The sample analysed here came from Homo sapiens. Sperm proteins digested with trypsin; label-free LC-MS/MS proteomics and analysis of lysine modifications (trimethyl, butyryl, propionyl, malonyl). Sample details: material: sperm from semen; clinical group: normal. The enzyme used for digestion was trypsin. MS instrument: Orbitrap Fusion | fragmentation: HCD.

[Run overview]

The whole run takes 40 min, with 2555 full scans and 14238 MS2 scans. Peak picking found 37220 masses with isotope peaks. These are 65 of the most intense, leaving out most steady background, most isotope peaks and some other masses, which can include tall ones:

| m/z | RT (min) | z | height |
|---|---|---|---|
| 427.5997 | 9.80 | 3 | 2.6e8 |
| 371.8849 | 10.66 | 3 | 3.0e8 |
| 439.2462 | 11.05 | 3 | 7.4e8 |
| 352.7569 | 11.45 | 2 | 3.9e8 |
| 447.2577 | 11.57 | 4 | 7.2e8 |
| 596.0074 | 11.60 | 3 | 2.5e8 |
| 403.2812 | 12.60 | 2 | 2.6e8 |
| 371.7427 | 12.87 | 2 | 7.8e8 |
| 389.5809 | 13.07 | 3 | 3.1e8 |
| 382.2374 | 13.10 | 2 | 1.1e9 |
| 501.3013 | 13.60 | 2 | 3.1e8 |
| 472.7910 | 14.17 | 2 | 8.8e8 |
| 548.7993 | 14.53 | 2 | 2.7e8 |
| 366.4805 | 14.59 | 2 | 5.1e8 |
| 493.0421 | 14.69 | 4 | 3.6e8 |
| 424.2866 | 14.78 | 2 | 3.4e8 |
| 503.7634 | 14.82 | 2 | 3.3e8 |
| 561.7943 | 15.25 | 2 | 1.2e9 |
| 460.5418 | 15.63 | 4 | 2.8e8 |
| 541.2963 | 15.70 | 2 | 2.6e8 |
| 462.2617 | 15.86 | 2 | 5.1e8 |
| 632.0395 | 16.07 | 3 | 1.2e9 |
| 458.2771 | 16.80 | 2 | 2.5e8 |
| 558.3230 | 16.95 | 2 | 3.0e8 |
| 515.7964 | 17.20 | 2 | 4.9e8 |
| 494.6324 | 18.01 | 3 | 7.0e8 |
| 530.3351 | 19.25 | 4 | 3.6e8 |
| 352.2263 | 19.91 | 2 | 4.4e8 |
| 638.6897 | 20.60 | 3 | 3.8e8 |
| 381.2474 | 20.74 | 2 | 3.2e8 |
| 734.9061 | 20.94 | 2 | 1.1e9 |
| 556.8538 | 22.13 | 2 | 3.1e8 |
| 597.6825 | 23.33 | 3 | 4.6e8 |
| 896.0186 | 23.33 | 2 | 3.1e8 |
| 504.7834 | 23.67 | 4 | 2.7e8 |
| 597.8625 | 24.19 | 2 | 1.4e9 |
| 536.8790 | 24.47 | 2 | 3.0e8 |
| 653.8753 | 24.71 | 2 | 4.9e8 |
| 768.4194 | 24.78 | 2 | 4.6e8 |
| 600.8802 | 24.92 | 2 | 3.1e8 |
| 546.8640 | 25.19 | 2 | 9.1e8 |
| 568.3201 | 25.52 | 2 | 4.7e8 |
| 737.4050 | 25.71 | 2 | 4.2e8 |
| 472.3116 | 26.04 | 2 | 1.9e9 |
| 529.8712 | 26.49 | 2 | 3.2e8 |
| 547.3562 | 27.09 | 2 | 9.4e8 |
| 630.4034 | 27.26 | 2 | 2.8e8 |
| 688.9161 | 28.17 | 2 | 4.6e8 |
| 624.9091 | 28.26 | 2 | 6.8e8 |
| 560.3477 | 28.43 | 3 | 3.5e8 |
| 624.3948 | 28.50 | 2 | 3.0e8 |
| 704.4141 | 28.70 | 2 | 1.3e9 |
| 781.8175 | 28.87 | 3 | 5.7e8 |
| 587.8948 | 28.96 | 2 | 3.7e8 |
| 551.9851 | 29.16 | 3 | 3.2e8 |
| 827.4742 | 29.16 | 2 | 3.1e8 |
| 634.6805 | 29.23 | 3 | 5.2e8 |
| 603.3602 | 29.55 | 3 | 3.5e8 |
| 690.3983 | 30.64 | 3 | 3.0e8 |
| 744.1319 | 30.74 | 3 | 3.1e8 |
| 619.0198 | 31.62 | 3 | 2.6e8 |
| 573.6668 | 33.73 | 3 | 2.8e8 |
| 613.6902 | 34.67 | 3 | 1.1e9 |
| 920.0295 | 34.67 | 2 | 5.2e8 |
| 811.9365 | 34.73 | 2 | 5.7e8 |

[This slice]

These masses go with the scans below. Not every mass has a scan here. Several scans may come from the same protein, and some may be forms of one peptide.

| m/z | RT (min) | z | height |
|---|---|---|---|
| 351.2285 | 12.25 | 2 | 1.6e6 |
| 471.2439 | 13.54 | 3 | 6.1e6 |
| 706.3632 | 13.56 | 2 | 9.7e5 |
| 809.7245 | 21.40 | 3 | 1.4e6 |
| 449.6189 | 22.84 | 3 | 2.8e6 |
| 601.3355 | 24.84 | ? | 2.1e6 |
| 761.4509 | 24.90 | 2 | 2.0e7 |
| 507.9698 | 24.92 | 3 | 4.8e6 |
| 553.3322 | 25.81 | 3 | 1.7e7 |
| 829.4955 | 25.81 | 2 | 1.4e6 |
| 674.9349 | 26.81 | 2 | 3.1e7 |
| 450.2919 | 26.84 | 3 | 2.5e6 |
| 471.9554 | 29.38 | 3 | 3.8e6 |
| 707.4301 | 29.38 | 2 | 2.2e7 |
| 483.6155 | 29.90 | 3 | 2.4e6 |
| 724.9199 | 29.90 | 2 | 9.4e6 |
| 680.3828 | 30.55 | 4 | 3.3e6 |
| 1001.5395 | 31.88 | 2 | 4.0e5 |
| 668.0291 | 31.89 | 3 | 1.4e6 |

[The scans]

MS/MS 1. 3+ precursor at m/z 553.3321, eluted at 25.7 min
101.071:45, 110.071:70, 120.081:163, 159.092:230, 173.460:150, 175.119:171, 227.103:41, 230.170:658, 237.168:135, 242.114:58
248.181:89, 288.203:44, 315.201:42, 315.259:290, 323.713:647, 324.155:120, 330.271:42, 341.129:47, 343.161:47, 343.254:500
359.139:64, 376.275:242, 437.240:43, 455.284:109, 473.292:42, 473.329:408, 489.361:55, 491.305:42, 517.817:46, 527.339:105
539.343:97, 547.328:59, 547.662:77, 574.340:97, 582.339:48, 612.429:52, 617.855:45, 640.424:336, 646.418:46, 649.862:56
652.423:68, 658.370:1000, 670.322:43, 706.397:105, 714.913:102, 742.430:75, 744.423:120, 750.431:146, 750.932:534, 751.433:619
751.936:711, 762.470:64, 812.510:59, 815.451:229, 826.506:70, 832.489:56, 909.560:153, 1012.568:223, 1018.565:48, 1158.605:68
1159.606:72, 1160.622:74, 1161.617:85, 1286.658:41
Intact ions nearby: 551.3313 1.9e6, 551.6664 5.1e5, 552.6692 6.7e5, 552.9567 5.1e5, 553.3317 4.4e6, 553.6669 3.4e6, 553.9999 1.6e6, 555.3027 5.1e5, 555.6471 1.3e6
Annotation:
immonium W: 159.092
y1: 175.119
whole tag: 230.170
y3-NH3^2: 315.201
a1: 315.259
y3^2: 323.713
b1: 343.254
b3: 527.339
parent-H2O^3: 547.328
parent-NH3^3: 547.662
a4: 612.429
b4: 640.424
y3: 646.418
y9-NH3^2: 649.862
y9^2: 658.370
int PSLWAD: 670.322
y4-NH3: 744.423
y5-NH3: 815.451
b5: 826.506
y5: 832.489
b7: 1012.568
y6: 1018.565
Sequence: (+229.16)-LPSLWADNK(+229.16)R
Match confidence: secure
Other possibilities: none

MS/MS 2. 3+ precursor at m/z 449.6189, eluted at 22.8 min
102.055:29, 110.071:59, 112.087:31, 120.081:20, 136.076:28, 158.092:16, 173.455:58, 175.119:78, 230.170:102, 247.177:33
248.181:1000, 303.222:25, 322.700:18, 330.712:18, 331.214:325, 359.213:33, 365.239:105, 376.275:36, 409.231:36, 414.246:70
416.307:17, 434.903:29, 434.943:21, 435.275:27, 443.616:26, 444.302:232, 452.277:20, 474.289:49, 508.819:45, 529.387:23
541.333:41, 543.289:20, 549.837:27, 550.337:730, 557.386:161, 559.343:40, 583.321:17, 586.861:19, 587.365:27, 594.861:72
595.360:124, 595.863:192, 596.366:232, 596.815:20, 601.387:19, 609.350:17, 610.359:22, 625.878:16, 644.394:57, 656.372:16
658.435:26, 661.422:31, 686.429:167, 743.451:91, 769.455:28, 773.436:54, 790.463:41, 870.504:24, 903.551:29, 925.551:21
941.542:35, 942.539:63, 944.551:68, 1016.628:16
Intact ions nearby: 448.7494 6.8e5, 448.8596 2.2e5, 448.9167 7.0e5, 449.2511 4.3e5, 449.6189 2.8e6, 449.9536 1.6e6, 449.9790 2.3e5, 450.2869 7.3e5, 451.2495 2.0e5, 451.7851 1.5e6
Annotation:
immonium E: 102.055
immonium R-NH3: 112.087
y1-NH3: 158.092
y1: 175.119
whole tag: 230.170
a1: 303.222
y3-NH3^2: 322.700
b1: 331.214
a2: 416.307
parent-H2O^3: 443.616
b2: 444.302
y5^2: 452.277
y6^2: 508.819
a3: 529.387
b3: 557.386
y3-NH3: 644.394
a4: 658.435
y3: 661.422
b4: 686.429
y4-NH3: 773.436
y4: 790.463
y5: 903.551
y6: 1016.628
Sequence: (+229.16)-TLIEK(+229.16)ER
Match confidence: secure
Other possibilities: none

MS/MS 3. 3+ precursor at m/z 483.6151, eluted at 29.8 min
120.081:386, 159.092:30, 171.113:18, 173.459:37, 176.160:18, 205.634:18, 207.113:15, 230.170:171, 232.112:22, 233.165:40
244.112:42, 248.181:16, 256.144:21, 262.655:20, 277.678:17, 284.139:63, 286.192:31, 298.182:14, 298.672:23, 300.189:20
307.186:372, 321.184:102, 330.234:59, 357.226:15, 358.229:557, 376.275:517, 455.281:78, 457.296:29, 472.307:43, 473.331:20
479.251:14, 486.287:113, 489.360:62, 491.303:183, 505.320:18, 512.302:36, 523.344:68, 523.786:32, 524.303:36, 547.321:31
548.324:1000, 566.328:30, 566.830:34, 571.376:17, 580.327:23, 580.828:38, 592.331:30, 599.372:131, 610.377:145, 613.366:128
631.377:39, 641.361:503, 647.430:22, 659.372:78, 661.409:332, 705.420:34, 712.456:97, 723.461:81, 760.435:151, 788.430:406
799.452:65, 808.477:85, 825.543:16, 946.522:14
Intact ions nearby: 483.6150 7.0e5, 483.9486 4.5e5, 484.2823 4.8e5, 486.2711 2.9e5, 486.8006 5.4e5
Annotation:
immonium F: 120.081
immonium W: 159.092
int LG: 171.113
whole tag: 230.170
int PW-CO: 256.144
int PW: 284.139
a1: 330.234
b1: 358.229
y1: 376.275
b2: 455.281
y2: 491.303
y3: 548.324
a3: 613.366
b3: 641.361
y4: 661.409
a4: 760.435
b4: 788.430
y5: 808.477
Sequence: (+229.16)-QPWFLGDK(+229.16)
Match confidence: secure
Other possibilities: none

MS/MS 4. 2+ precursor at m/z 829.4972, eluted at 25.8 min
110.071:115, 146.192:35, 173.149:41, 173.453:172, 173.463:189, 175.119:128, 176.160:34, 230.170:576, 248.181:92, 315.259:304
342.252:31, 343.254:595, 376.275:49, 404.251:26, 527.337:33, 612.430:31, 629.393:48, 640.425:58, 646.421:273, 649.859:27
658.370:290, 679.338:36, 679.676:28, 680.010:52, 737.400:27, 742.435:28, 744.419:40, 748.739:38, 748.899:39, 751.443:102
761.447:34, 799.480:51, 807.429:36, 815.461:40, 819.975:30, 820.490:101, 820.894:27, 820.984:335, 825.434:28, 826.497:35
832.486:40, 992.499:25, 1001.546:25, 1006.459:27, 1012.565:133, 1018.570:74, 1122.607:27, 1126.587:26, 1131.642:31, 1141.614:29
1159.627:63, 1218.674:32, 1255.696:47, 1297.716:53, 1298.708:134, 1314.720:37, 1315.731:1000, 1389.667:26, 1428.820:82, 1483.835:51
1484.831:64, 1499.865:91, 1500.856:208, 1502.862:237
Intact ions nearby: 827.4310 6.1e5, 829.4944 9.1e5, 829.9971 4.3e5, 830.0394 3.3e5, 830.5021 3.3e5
The same neutral mass as scan 1, in a different charge state and at about the same time. The peaks in common include scan 1's b4, b5, b7, y1, y3, y5, y6 and y9^2.
Annotation:
y1: 175.119
whole tag: 230.170
a1: 315.259
b1: 343.254
b3: 527.337
a4: 612.430
y3-NH3: 629.393
b4: 640.425
y3: 646.421
y9-NH3^2: 649.859
y9^2: 658.370
b9^2: 742.435
y4-NH3: 744.419
y4: 761.447
y5-NH3: 815.461
parent-H2O^2: 820.490
parent-NH3^2: 820.984
b5: 826.497
y5: 832.486
y6-NH3: 1001.546
b7: 1012.565
y6: 1018.570
y7: 1131.642
y8: 1218.674
y9-H2O: 1297.716
y9-NH3: 1298.708
y9: 1315.731
Sequence: (+229.16)-LPSLWADNK(+229.16)R
Match confidence: secure
Other possibilities: none

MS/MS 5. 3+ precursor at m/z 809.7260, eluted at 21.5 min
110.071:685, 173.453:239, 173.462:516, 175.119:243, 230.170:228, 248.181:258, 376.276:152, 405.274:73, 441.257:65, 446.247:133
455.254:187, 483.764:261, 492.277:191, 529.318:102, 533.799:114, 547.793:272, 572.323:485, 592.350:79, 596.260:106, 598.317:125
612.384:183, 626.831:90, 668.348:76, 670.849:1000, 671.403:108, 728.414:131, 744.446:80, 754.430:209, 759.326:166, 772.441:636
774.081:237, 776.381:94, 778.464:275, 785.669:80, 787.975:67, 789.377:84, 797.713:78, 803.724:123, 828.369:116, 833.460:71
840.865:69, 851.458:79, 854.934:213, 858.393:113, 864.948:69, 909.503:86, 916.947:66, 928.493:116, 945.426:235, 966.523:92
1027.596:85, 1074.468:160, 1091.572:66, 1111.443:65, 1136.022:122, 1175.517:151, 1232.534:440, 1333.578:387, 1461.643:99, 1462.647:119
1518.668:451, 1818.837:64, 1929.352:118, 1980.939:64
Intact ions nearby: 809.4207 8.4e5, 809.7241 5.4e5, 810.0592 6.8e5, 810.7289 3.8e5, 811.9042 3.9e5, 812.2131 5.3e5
Annotation:
immonium H: 110.071
y1: 175.119
whole tag: 230.170
b7-H2O^2: 446.247
b7^2: 455.254
b8^2: 483.764
b9^2: 547.793
b4: 572.323
y4: 596.260
b10^2: 598.317
b11^2: 626.831
b12-H2O^2: 668.348
a6: 744.446
b6-H2O: 754.430
y5: 759.326
b6: 772.441
b14-H2O^2: 776.381
parent-H2O^3: 803.724
y14^2: 828.369
y6: 858.393
b7: 909.503
y7: 945.426
b8: 966.523
y8: 1074.468
y9: 1175.517
y10: 1232.534
y11: 1333.578
y12: 1461.643
y12 M+1: 1462.647
y13: 1518.668
Sequence: (+229.16)-GGLDVTHGQTGTESVYC(+57.02)NFR
Match confidence: secure
Other possibilities: none

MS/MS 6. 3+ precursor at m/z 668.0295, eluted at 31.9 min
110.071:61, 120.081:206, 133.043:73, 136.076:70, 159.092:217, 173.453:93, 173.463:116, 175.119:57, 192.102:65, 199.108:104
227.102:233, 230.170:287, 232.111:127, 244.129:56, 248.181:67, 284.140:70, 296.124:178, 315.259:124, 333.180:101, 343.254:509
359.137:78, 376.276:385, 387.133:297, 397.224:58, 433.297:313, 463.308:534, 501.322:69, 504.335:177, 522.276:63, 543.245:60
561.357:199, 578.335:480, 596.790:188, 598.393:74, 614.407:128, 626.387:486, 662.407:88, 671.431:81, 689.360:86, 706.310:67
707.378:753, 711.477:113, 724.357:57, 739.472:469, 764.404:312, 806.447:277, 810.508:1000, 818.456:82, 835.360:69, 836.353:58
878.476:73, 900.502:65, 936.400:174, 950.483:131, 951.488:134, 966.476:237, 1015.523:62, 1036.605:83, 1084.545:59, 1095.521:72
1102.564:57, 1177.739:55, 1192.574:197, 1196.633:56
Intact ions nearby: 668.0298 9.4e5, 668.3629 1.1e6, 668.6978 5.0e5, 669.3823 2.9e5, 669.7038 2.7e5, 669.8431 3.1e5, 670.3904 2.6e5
Annotation:
immonium C(cam): 133.043
immonium W: 159.092
int PE-CO: 199.108
int PE: 227.102
whole tag: 230.170
int PW: 284.140
a1: 315.259
b1: 343.254
y1: 376.276
int PEC(+57.02): 387.133
int PWI: 397.224
y2: 463.308
y3: 578.335
y8^2: 596.790
a3: 598.393
b3: 626.387
y4-H2O: 689.360
y4: 707.378
a4: 711.477
b4: 739.472
y5: 806.447
b5: 810.508
y6: 966.476
b7: 1036.605
y7: 1095.521
y8: 1192.574
b8: 1196.633
Sequence: (+229.16)-IPWIAPEC(+57.02)VEDSK(+229.16)
Match confidence: secure
Other possibilities: none

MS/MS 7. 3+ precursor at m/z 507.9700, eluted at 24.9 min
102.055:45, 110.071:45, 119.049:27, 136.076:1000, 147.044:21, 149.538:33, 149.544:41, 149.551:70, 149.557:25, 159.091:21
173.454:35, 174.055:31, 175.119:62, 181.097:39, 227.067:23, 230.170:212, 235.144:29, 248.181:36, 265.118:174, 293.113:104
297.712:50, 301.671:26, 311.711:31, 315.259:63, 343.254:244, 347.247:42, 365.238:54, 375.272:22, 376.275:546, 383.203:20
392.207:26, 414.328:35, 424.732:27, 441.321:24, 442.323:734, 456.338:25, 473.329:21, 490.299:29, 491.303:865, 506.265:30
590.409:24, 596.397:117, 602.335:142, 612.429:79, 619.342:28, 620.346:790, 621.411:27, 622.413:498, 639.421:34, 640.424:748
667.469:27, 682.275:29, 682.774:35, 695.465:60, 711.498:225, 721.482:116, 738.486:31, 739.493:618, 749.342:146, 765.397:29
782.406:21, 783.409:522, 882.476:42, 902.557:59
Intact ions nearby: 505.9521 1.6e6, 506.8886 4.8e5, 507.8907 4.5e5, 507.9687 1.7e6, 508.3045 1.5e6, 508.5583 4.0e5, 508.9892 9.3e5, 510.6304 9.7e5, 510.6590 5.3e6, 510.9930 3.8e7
Annotation:
immonium E: 102.055
immonium Y: 136.076
whole tag: 230.170
int YE-CO: 265.118
int YE: 293.113
y3-H2O^2: 301.671
a1: 315.259
b1: 343.254
y1: 376.275
y4-H2O^2: 383.203
y4^2: 392.207
a2: 414.328
b2: 442.323
y2: 491.303
y3-H2O: 602.335
a4: 612.429
y3: 620.346
b4-H2O: 622.413
b4: 640.424
a5: 711.498
b5-H2O: 721.482
b5: 739.493
y4-H2O: 765.397
y4: 783.409
y5: 882.476
b6: 902.557
Sequence: (+229.16)-IVPTVYEDK(+229.16)
Match confidence: secure
Other possibilities: none

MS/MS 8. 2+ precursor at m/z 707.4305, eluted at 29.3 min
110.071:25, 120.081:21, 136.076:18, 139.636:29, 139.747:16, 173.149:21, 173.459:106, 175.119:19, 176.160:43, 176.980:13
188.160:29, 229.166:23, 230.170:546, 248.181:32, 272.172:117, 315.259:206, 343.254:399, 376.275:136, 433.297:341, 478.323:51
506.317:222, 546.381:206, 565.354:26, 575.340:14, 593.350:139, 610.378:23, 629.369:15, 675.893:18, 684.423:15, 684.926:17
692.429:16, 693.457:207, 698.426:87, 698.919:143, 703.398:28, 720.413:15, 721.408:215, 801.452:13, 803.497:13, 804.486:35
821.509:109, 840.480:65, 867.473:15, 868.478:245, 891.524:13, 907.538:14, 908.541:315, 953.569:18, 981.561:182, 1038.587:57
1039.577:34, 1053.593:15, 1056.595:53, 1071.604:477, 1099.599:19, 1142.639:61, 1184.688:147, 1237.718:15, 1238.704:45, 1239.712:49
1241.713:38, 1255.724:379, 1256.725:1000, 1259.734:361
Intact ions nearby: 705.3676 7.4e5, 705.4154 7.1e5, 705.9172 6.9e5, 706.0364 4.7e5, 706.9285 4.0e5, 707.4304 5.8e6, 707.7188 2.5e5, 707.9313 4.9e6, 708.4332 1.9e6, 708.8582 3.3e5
Annotation:
immonium F: 120.081
immonium Y: 136.076
whole tag: 230.170
a1: 315.259
b1: 343.254
y1: 376.275
y2: 433.297
a2: 478.323
b2: 506.317
y3: 546.381
a3: 565.354
b3-H2O: 575.340
b3: 593.350
y4: 693.457
parent-H2O^2: 698.426
parent-NH3^2: 698.919
b4-H2O: 703.398
b4: 721.408
y5-NH3: 804.486
y5: 821.509
a5: 840.480
b5: 868.478
y6: 908.541
a6: 953.569
b6: 981.561
b7: 1038.587
y7-H2O: 1053.593
y7: 1071.604
Sequence: (+229.16)-LYSQFLGK(+229.16)
Match confidence: secure
Other possibilities: none

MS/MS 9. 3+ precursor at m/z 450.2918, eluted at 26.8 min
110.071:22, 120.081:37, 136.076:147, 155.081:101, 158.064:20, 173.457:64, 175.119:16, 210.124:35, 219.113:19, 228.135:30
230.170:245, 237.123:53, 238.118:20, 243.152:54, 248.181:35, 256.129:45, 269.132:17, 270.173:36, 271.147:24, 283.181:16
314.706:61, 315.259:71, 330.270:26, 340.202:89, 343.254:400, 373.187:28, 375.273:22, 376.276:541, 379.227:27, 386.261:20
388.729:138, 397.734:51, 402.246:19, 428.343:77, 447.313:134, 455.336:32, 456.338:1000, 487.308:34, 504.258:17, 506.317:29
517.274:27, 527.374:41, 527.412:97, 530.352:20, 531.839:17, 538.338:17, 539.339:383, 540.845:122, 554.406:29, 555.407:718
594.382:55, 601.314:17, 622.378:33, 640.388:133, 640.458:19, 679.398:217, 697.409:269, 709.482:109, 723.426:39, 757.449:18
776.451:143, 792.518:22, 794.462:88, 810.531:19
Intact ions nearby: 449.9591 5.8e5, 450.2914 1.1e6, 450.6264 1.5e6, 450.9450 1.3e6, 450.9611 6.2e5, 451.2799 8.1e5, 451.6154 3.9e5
Annotation:
immonium Y: 136.076
int PG: 155.081
whole tag: 230.170
int PGT-H2O: 238.118
int PGT: 256.129
y2^2: 270.173
a1: 315.259
y4-H2O^2: 340.202
b1: 343.254
y1: 376.276
y5-H2O^2: 388.729
y5^2: 397.734
a2: 428.343
b2: 456.338
a3: 527.412
y2: 539.339
b3: 555.407
y3-H2O: 622.378
y3: 640.388
y4-H2O: 679.398
y4: 697.409
b5: 709.482
y5-H2O: 776.451
b6-H2O: 792.518
y5: 794.462
b6: 810.531
Sequence: (+229.16)-LLVPGTYK(+229.16)
Match confidence: secure
Other possibilities: none

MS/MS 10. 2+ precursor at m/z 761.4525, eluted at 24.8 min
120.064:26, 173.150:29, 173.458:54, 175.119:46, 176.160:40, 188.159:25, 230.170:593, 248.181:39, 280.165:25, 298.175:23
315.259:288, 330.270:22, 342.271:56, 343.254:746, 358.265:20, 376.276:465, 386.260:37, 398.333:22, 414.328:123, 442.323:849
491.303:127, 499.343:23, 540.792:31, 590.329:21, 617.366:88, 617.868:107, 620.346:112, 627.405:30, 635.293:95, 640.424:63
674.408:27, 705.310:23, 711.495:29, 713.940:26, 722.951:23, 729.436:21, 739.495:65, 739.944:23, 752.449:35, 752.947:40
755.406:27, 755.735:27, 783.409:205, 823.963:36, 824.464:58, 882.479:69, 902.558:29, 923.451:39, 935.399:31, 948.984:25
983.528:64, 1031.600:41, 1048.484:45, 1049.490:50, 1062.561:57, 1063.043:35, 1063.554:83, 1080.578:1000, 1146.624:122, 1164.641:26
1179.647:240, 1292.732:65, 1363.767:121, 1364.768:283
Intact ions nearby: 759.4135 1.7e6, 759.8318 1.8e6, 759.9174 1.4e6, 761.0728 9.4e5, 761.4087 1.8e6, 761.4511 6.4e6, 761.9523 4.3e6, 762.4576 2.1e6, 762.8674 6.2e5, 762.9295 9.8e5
Same neutral mass as scan 7, in a different charge state and at about the same time. Shared peaks include scan 7's b4, b5, b6, y1, y2, y3, y4 and y5.
Annotation:
whole tag: 230.170
int VPT-H2O: 280.165
int VPT: 298.175
a1: 315.259
b1: 343.254
y1-H2O: 358.265
y1: 376.276
a2: 414.328
b2: 442.323
y2: 491.303
y7^2: 540.792
y8^2: 590.329
y3: 620.346
b4: 640.424
int PTVYED: 705.310
a5: 711.495
b5: 739.495
parent-H2O^2: 752.449
parent-H2O^2 M+1: 752.947
y4: 783.409
y5: 882.479
b6: 902.558
y6: 983.528
b7: 1031.600
y7-H2O: 1062.561
y7-NH3: 1063.554
y7: 1080.578
b8: 1146.624
y8: 1179.647
Sequence: (+229.16)-IVPTVYEDK(+229.16)
Match confidence: secure
Other possibilities: none

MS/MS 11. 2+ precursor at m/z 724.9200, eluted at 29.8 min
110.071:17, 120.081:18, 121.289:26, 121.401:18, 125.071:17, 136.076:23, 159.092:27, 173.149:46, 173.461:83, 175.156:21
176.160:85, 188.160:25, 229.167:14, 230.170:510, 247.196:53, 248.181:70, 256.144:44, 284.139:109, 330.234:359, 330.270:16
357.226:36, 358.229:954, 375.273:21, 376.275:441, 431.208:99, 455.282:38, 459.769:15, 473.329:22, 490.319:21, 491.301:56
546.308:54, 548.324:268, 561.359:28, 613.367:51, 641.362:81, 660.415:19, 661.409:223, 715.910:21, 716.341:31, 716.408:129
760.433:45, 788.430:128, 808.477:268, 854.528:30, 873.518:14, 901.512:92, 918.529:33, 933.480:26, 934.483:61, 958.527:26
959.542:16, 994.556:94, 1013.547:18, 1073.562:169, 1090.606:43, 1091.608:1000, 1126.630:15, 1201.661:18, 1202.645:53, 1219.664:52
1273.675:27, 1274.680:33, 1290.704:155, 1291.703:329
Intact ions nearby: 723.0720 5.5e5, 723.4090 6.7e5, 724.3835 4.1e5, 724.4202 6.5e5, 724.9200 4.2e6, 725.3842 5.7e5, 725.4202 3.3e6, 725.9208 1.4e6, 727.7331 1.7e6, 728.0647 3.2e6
The same neutral mass as scan 3, in a different charge state and at about the same time. Shared peaks include scan 3's b2, b3, b4, y1, y2, y3, y4 and y5.
Annotation:
immonium F: 120.081
immonium W: 159.092
whole tag: 230.170
int PW-CO: 256.144
int PW: 284.139
a1: 330.234
b1: 358.229
y1: 376.275
int PWF: 431.208
b2: 455.282
y2: 491.301
y7^2: 546.308
y3: 548.324
a3: 613.367
b3: 641.362
y4: 661.409
parent-H2O^2: 715.910
int PWFLGD: 716.341
parent-NH3^2: 716.408
a4: 760.433
b4: 788.430
y5: 808.477
a5: 873.518
b5: 901.512
b6: 958.527
y6: 994.556
b7: 1073.562
y7: 1091.608
Sequence: (+229.16)-QPWFLGDK(+229.16)
Match confidence: secure
Other possibilities: none

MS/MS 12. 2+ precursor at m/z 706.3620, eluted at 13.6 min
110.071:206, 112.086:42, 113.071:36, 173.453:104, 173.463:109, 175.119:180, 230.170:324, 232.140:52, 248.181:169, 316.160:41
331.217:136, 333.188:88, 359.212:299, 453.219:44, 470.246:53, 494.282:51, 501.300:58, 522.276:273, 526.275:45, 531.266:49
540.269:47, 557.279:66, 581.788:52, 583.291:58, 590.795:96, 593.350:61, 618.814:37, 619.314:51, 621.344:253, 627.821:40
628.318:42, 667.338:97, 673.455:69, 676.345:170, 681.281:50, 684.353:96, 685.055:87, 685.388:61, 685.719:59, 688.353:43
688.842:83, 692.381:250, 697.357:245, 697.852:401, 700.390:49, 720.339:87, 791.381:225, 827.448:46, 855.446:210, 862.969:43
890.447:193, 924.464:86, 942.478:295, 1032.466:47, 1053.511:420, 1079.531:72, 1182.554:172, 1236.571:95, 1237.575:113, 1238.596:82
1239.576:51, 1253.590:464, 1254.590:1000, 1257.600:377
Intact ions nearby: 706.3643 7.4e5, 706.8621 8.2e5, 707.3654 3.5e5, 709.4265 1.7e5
Annotation:
immonium H: 110.071
immonium R-NH3: 112.086
y1: 175.119
whole tag: 230.170
y2: 232.140
y3-NH3: 316.160
a1: 331.217
y3: 333.188
b1: 359.212
y4-NH3: 453.219
y4: 470.246
a2: 494.282
b2: 522.276
b7-H2O^2: 531.266
b7^2: 540.269
y5: 557.279
b8-H2O^2: 581.788
b8^2: 590.795
a3: 593.350
b3: 621.344
b4: 692.381
parent-H2O^2: 697.357
parent-NH3^2: 697.852
y6: 720.339
y7: 791.381
a5: 827.448
b5: 855.446
y8: 890.447
b6-H2O: 924.464
b6: 942.478
y9: 1053.511
b7: 1079.531
Sequence: (+229.16)-EYVAYSHTGR
Match confidence: secure
Other possibilities: none

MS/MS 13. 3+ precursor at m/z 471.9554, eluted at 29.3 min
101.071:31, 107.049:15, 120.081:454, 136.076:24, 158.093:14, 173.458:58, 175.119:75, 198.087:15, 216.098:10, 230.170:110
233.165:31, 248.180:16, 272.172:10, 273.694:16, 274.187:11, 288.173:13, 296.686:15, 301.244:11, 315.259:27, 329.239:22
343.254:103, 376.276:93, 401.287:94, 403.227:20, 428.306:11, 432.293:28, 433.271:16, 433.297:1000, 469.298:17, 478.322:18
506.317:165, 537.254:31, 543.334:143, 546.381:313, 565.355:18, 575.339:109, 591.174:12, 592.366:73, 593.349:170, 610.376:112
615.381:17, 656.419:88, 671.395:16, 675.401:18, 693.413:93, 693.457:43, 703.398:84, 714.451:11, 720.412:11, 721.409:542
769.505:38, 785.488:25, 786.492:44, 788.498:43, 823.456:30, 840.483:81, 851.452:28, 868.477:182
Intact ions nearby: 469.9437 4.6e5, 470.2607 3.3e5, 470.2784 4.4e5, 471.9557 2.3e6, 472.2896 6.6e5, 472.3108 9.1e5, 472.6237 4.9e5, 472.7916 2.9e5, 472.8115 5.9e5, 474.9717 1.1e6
Same neutral mass as scan 8, in a different charge state and at about the same time. The peaks in common include scan 8's b1, b2, b3, b4, b5, y1, y2 and y3.
Annotation:
immonium Q: 101.071
immonium F: 120.081
immonium Y: 136.076
int SQ-H2O: 198.087
int SQ: 216.098
whole tag: 230.170
y3^2: 273.694
a1: 315.259
b1: 343.254
y1: 376.276
y2: 433.297
a2: 478.322
b2: 506.317
y3: 546.381
a3: 565.355
b3-H2O: 575.339
b3: 593.349
a4: 693.413
b4-H2O: 703.398
b4: 721.409
a5: 840.483
b5-NH3: 851.452
b5: 868.477
Sequence: (+229.16)-LYSQFLGK(+229.16)
Match confidence: secure
Other possibilities: none

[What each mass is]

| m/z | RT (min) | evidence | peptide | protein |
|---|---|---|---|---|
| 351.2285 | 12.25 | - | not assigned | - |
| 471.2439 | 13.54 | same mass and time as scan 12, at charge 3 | (+229.16)-EYVAYSHTGR | ERGIC1 |
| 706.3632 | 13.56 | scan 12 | (+229.16)-EYVAYSHTGR | ERGIC1 |
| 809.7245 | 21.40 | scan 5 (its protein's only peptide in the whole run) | (+229.16)-GGLDVTHGQTGTESVYC(+57.02)NFR | RAP1GAP (rests on one peptide) |
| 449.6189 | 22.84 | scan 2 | (+229.16)-TLIEK(+229.16)ER | JAK1 |
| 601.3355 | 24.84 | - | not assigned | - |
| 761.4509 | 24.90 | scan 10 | (+229.16)-IVPTVYEDK(+229.16) | ERGIC1 |
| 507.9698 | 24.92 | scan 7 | (+229.16)-IVPTVYEDK(+229.16) | ERGIC1 |
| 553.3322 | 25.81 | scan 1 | (+229.16)-LPSLWADNK(+229.16)R | CPD |
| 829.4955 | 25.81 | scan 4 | (+229.16)-LPSLWADNK(+229.16)R | CPD |
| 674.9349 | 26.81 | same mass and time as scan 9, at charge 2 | (+229.16)-LLVPGTYK(+229.16) | CPD |
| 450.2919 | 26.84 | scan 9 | (+229.16)-LLVPGTYK(+229.16) | CPD |
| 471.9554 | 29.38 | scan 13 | (+229.16)-LYSQFLGK(+229.16) | GSTM2 |
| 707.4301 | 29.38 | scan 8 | (+229.16)-LYSQFLGK(+229.16) | GSTM2 |
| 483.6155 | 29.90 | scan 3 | (+229.16)-QPWFLGDK(+229.16) | GSTM2 |
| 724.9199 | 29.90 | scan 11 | (+229.16)-QPWFLGDK(+229.16) | GSTM2 |
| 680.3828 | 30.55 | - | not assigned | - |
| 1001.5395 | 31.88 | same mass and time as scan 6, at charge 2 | (+229.16)-IPWIAPEC(+57.02)VEDSK(+229.16) | JAK1 |
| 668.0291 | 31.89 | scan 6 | (+229.16)-IPWIAPEC(+57.02)VEDSK(+229.16) | JAK1 |

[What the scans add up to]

- Scans 1, 4 and 9: 2 peptides of Carboxypeptidase D (CPD, O75976). These scans cover residues 834-841 and 1193-1202 of its 1380 residues.
- Scans 2 and 6: 2 peptides of Tyrosine-protein kinase JAK1 (JAK1, P23458). These scans cover residues 756-768 and 798-804 of its 1154 residues.
- Scans 3, 8, 11 and 13: 2 peptides of Glutathione S-transferase Mu 2 (GSTM2, P28161). These scans cover residues 137-152 of its 218 residues.
- Scans 7, 10 and 12: 2 peptides of Endoplasmic reticulum-Golgi intermediate compartment protein 1 (ERGIC1, Q969X5). These scans cover residues 191-199 and 215-224 of its 290 residues.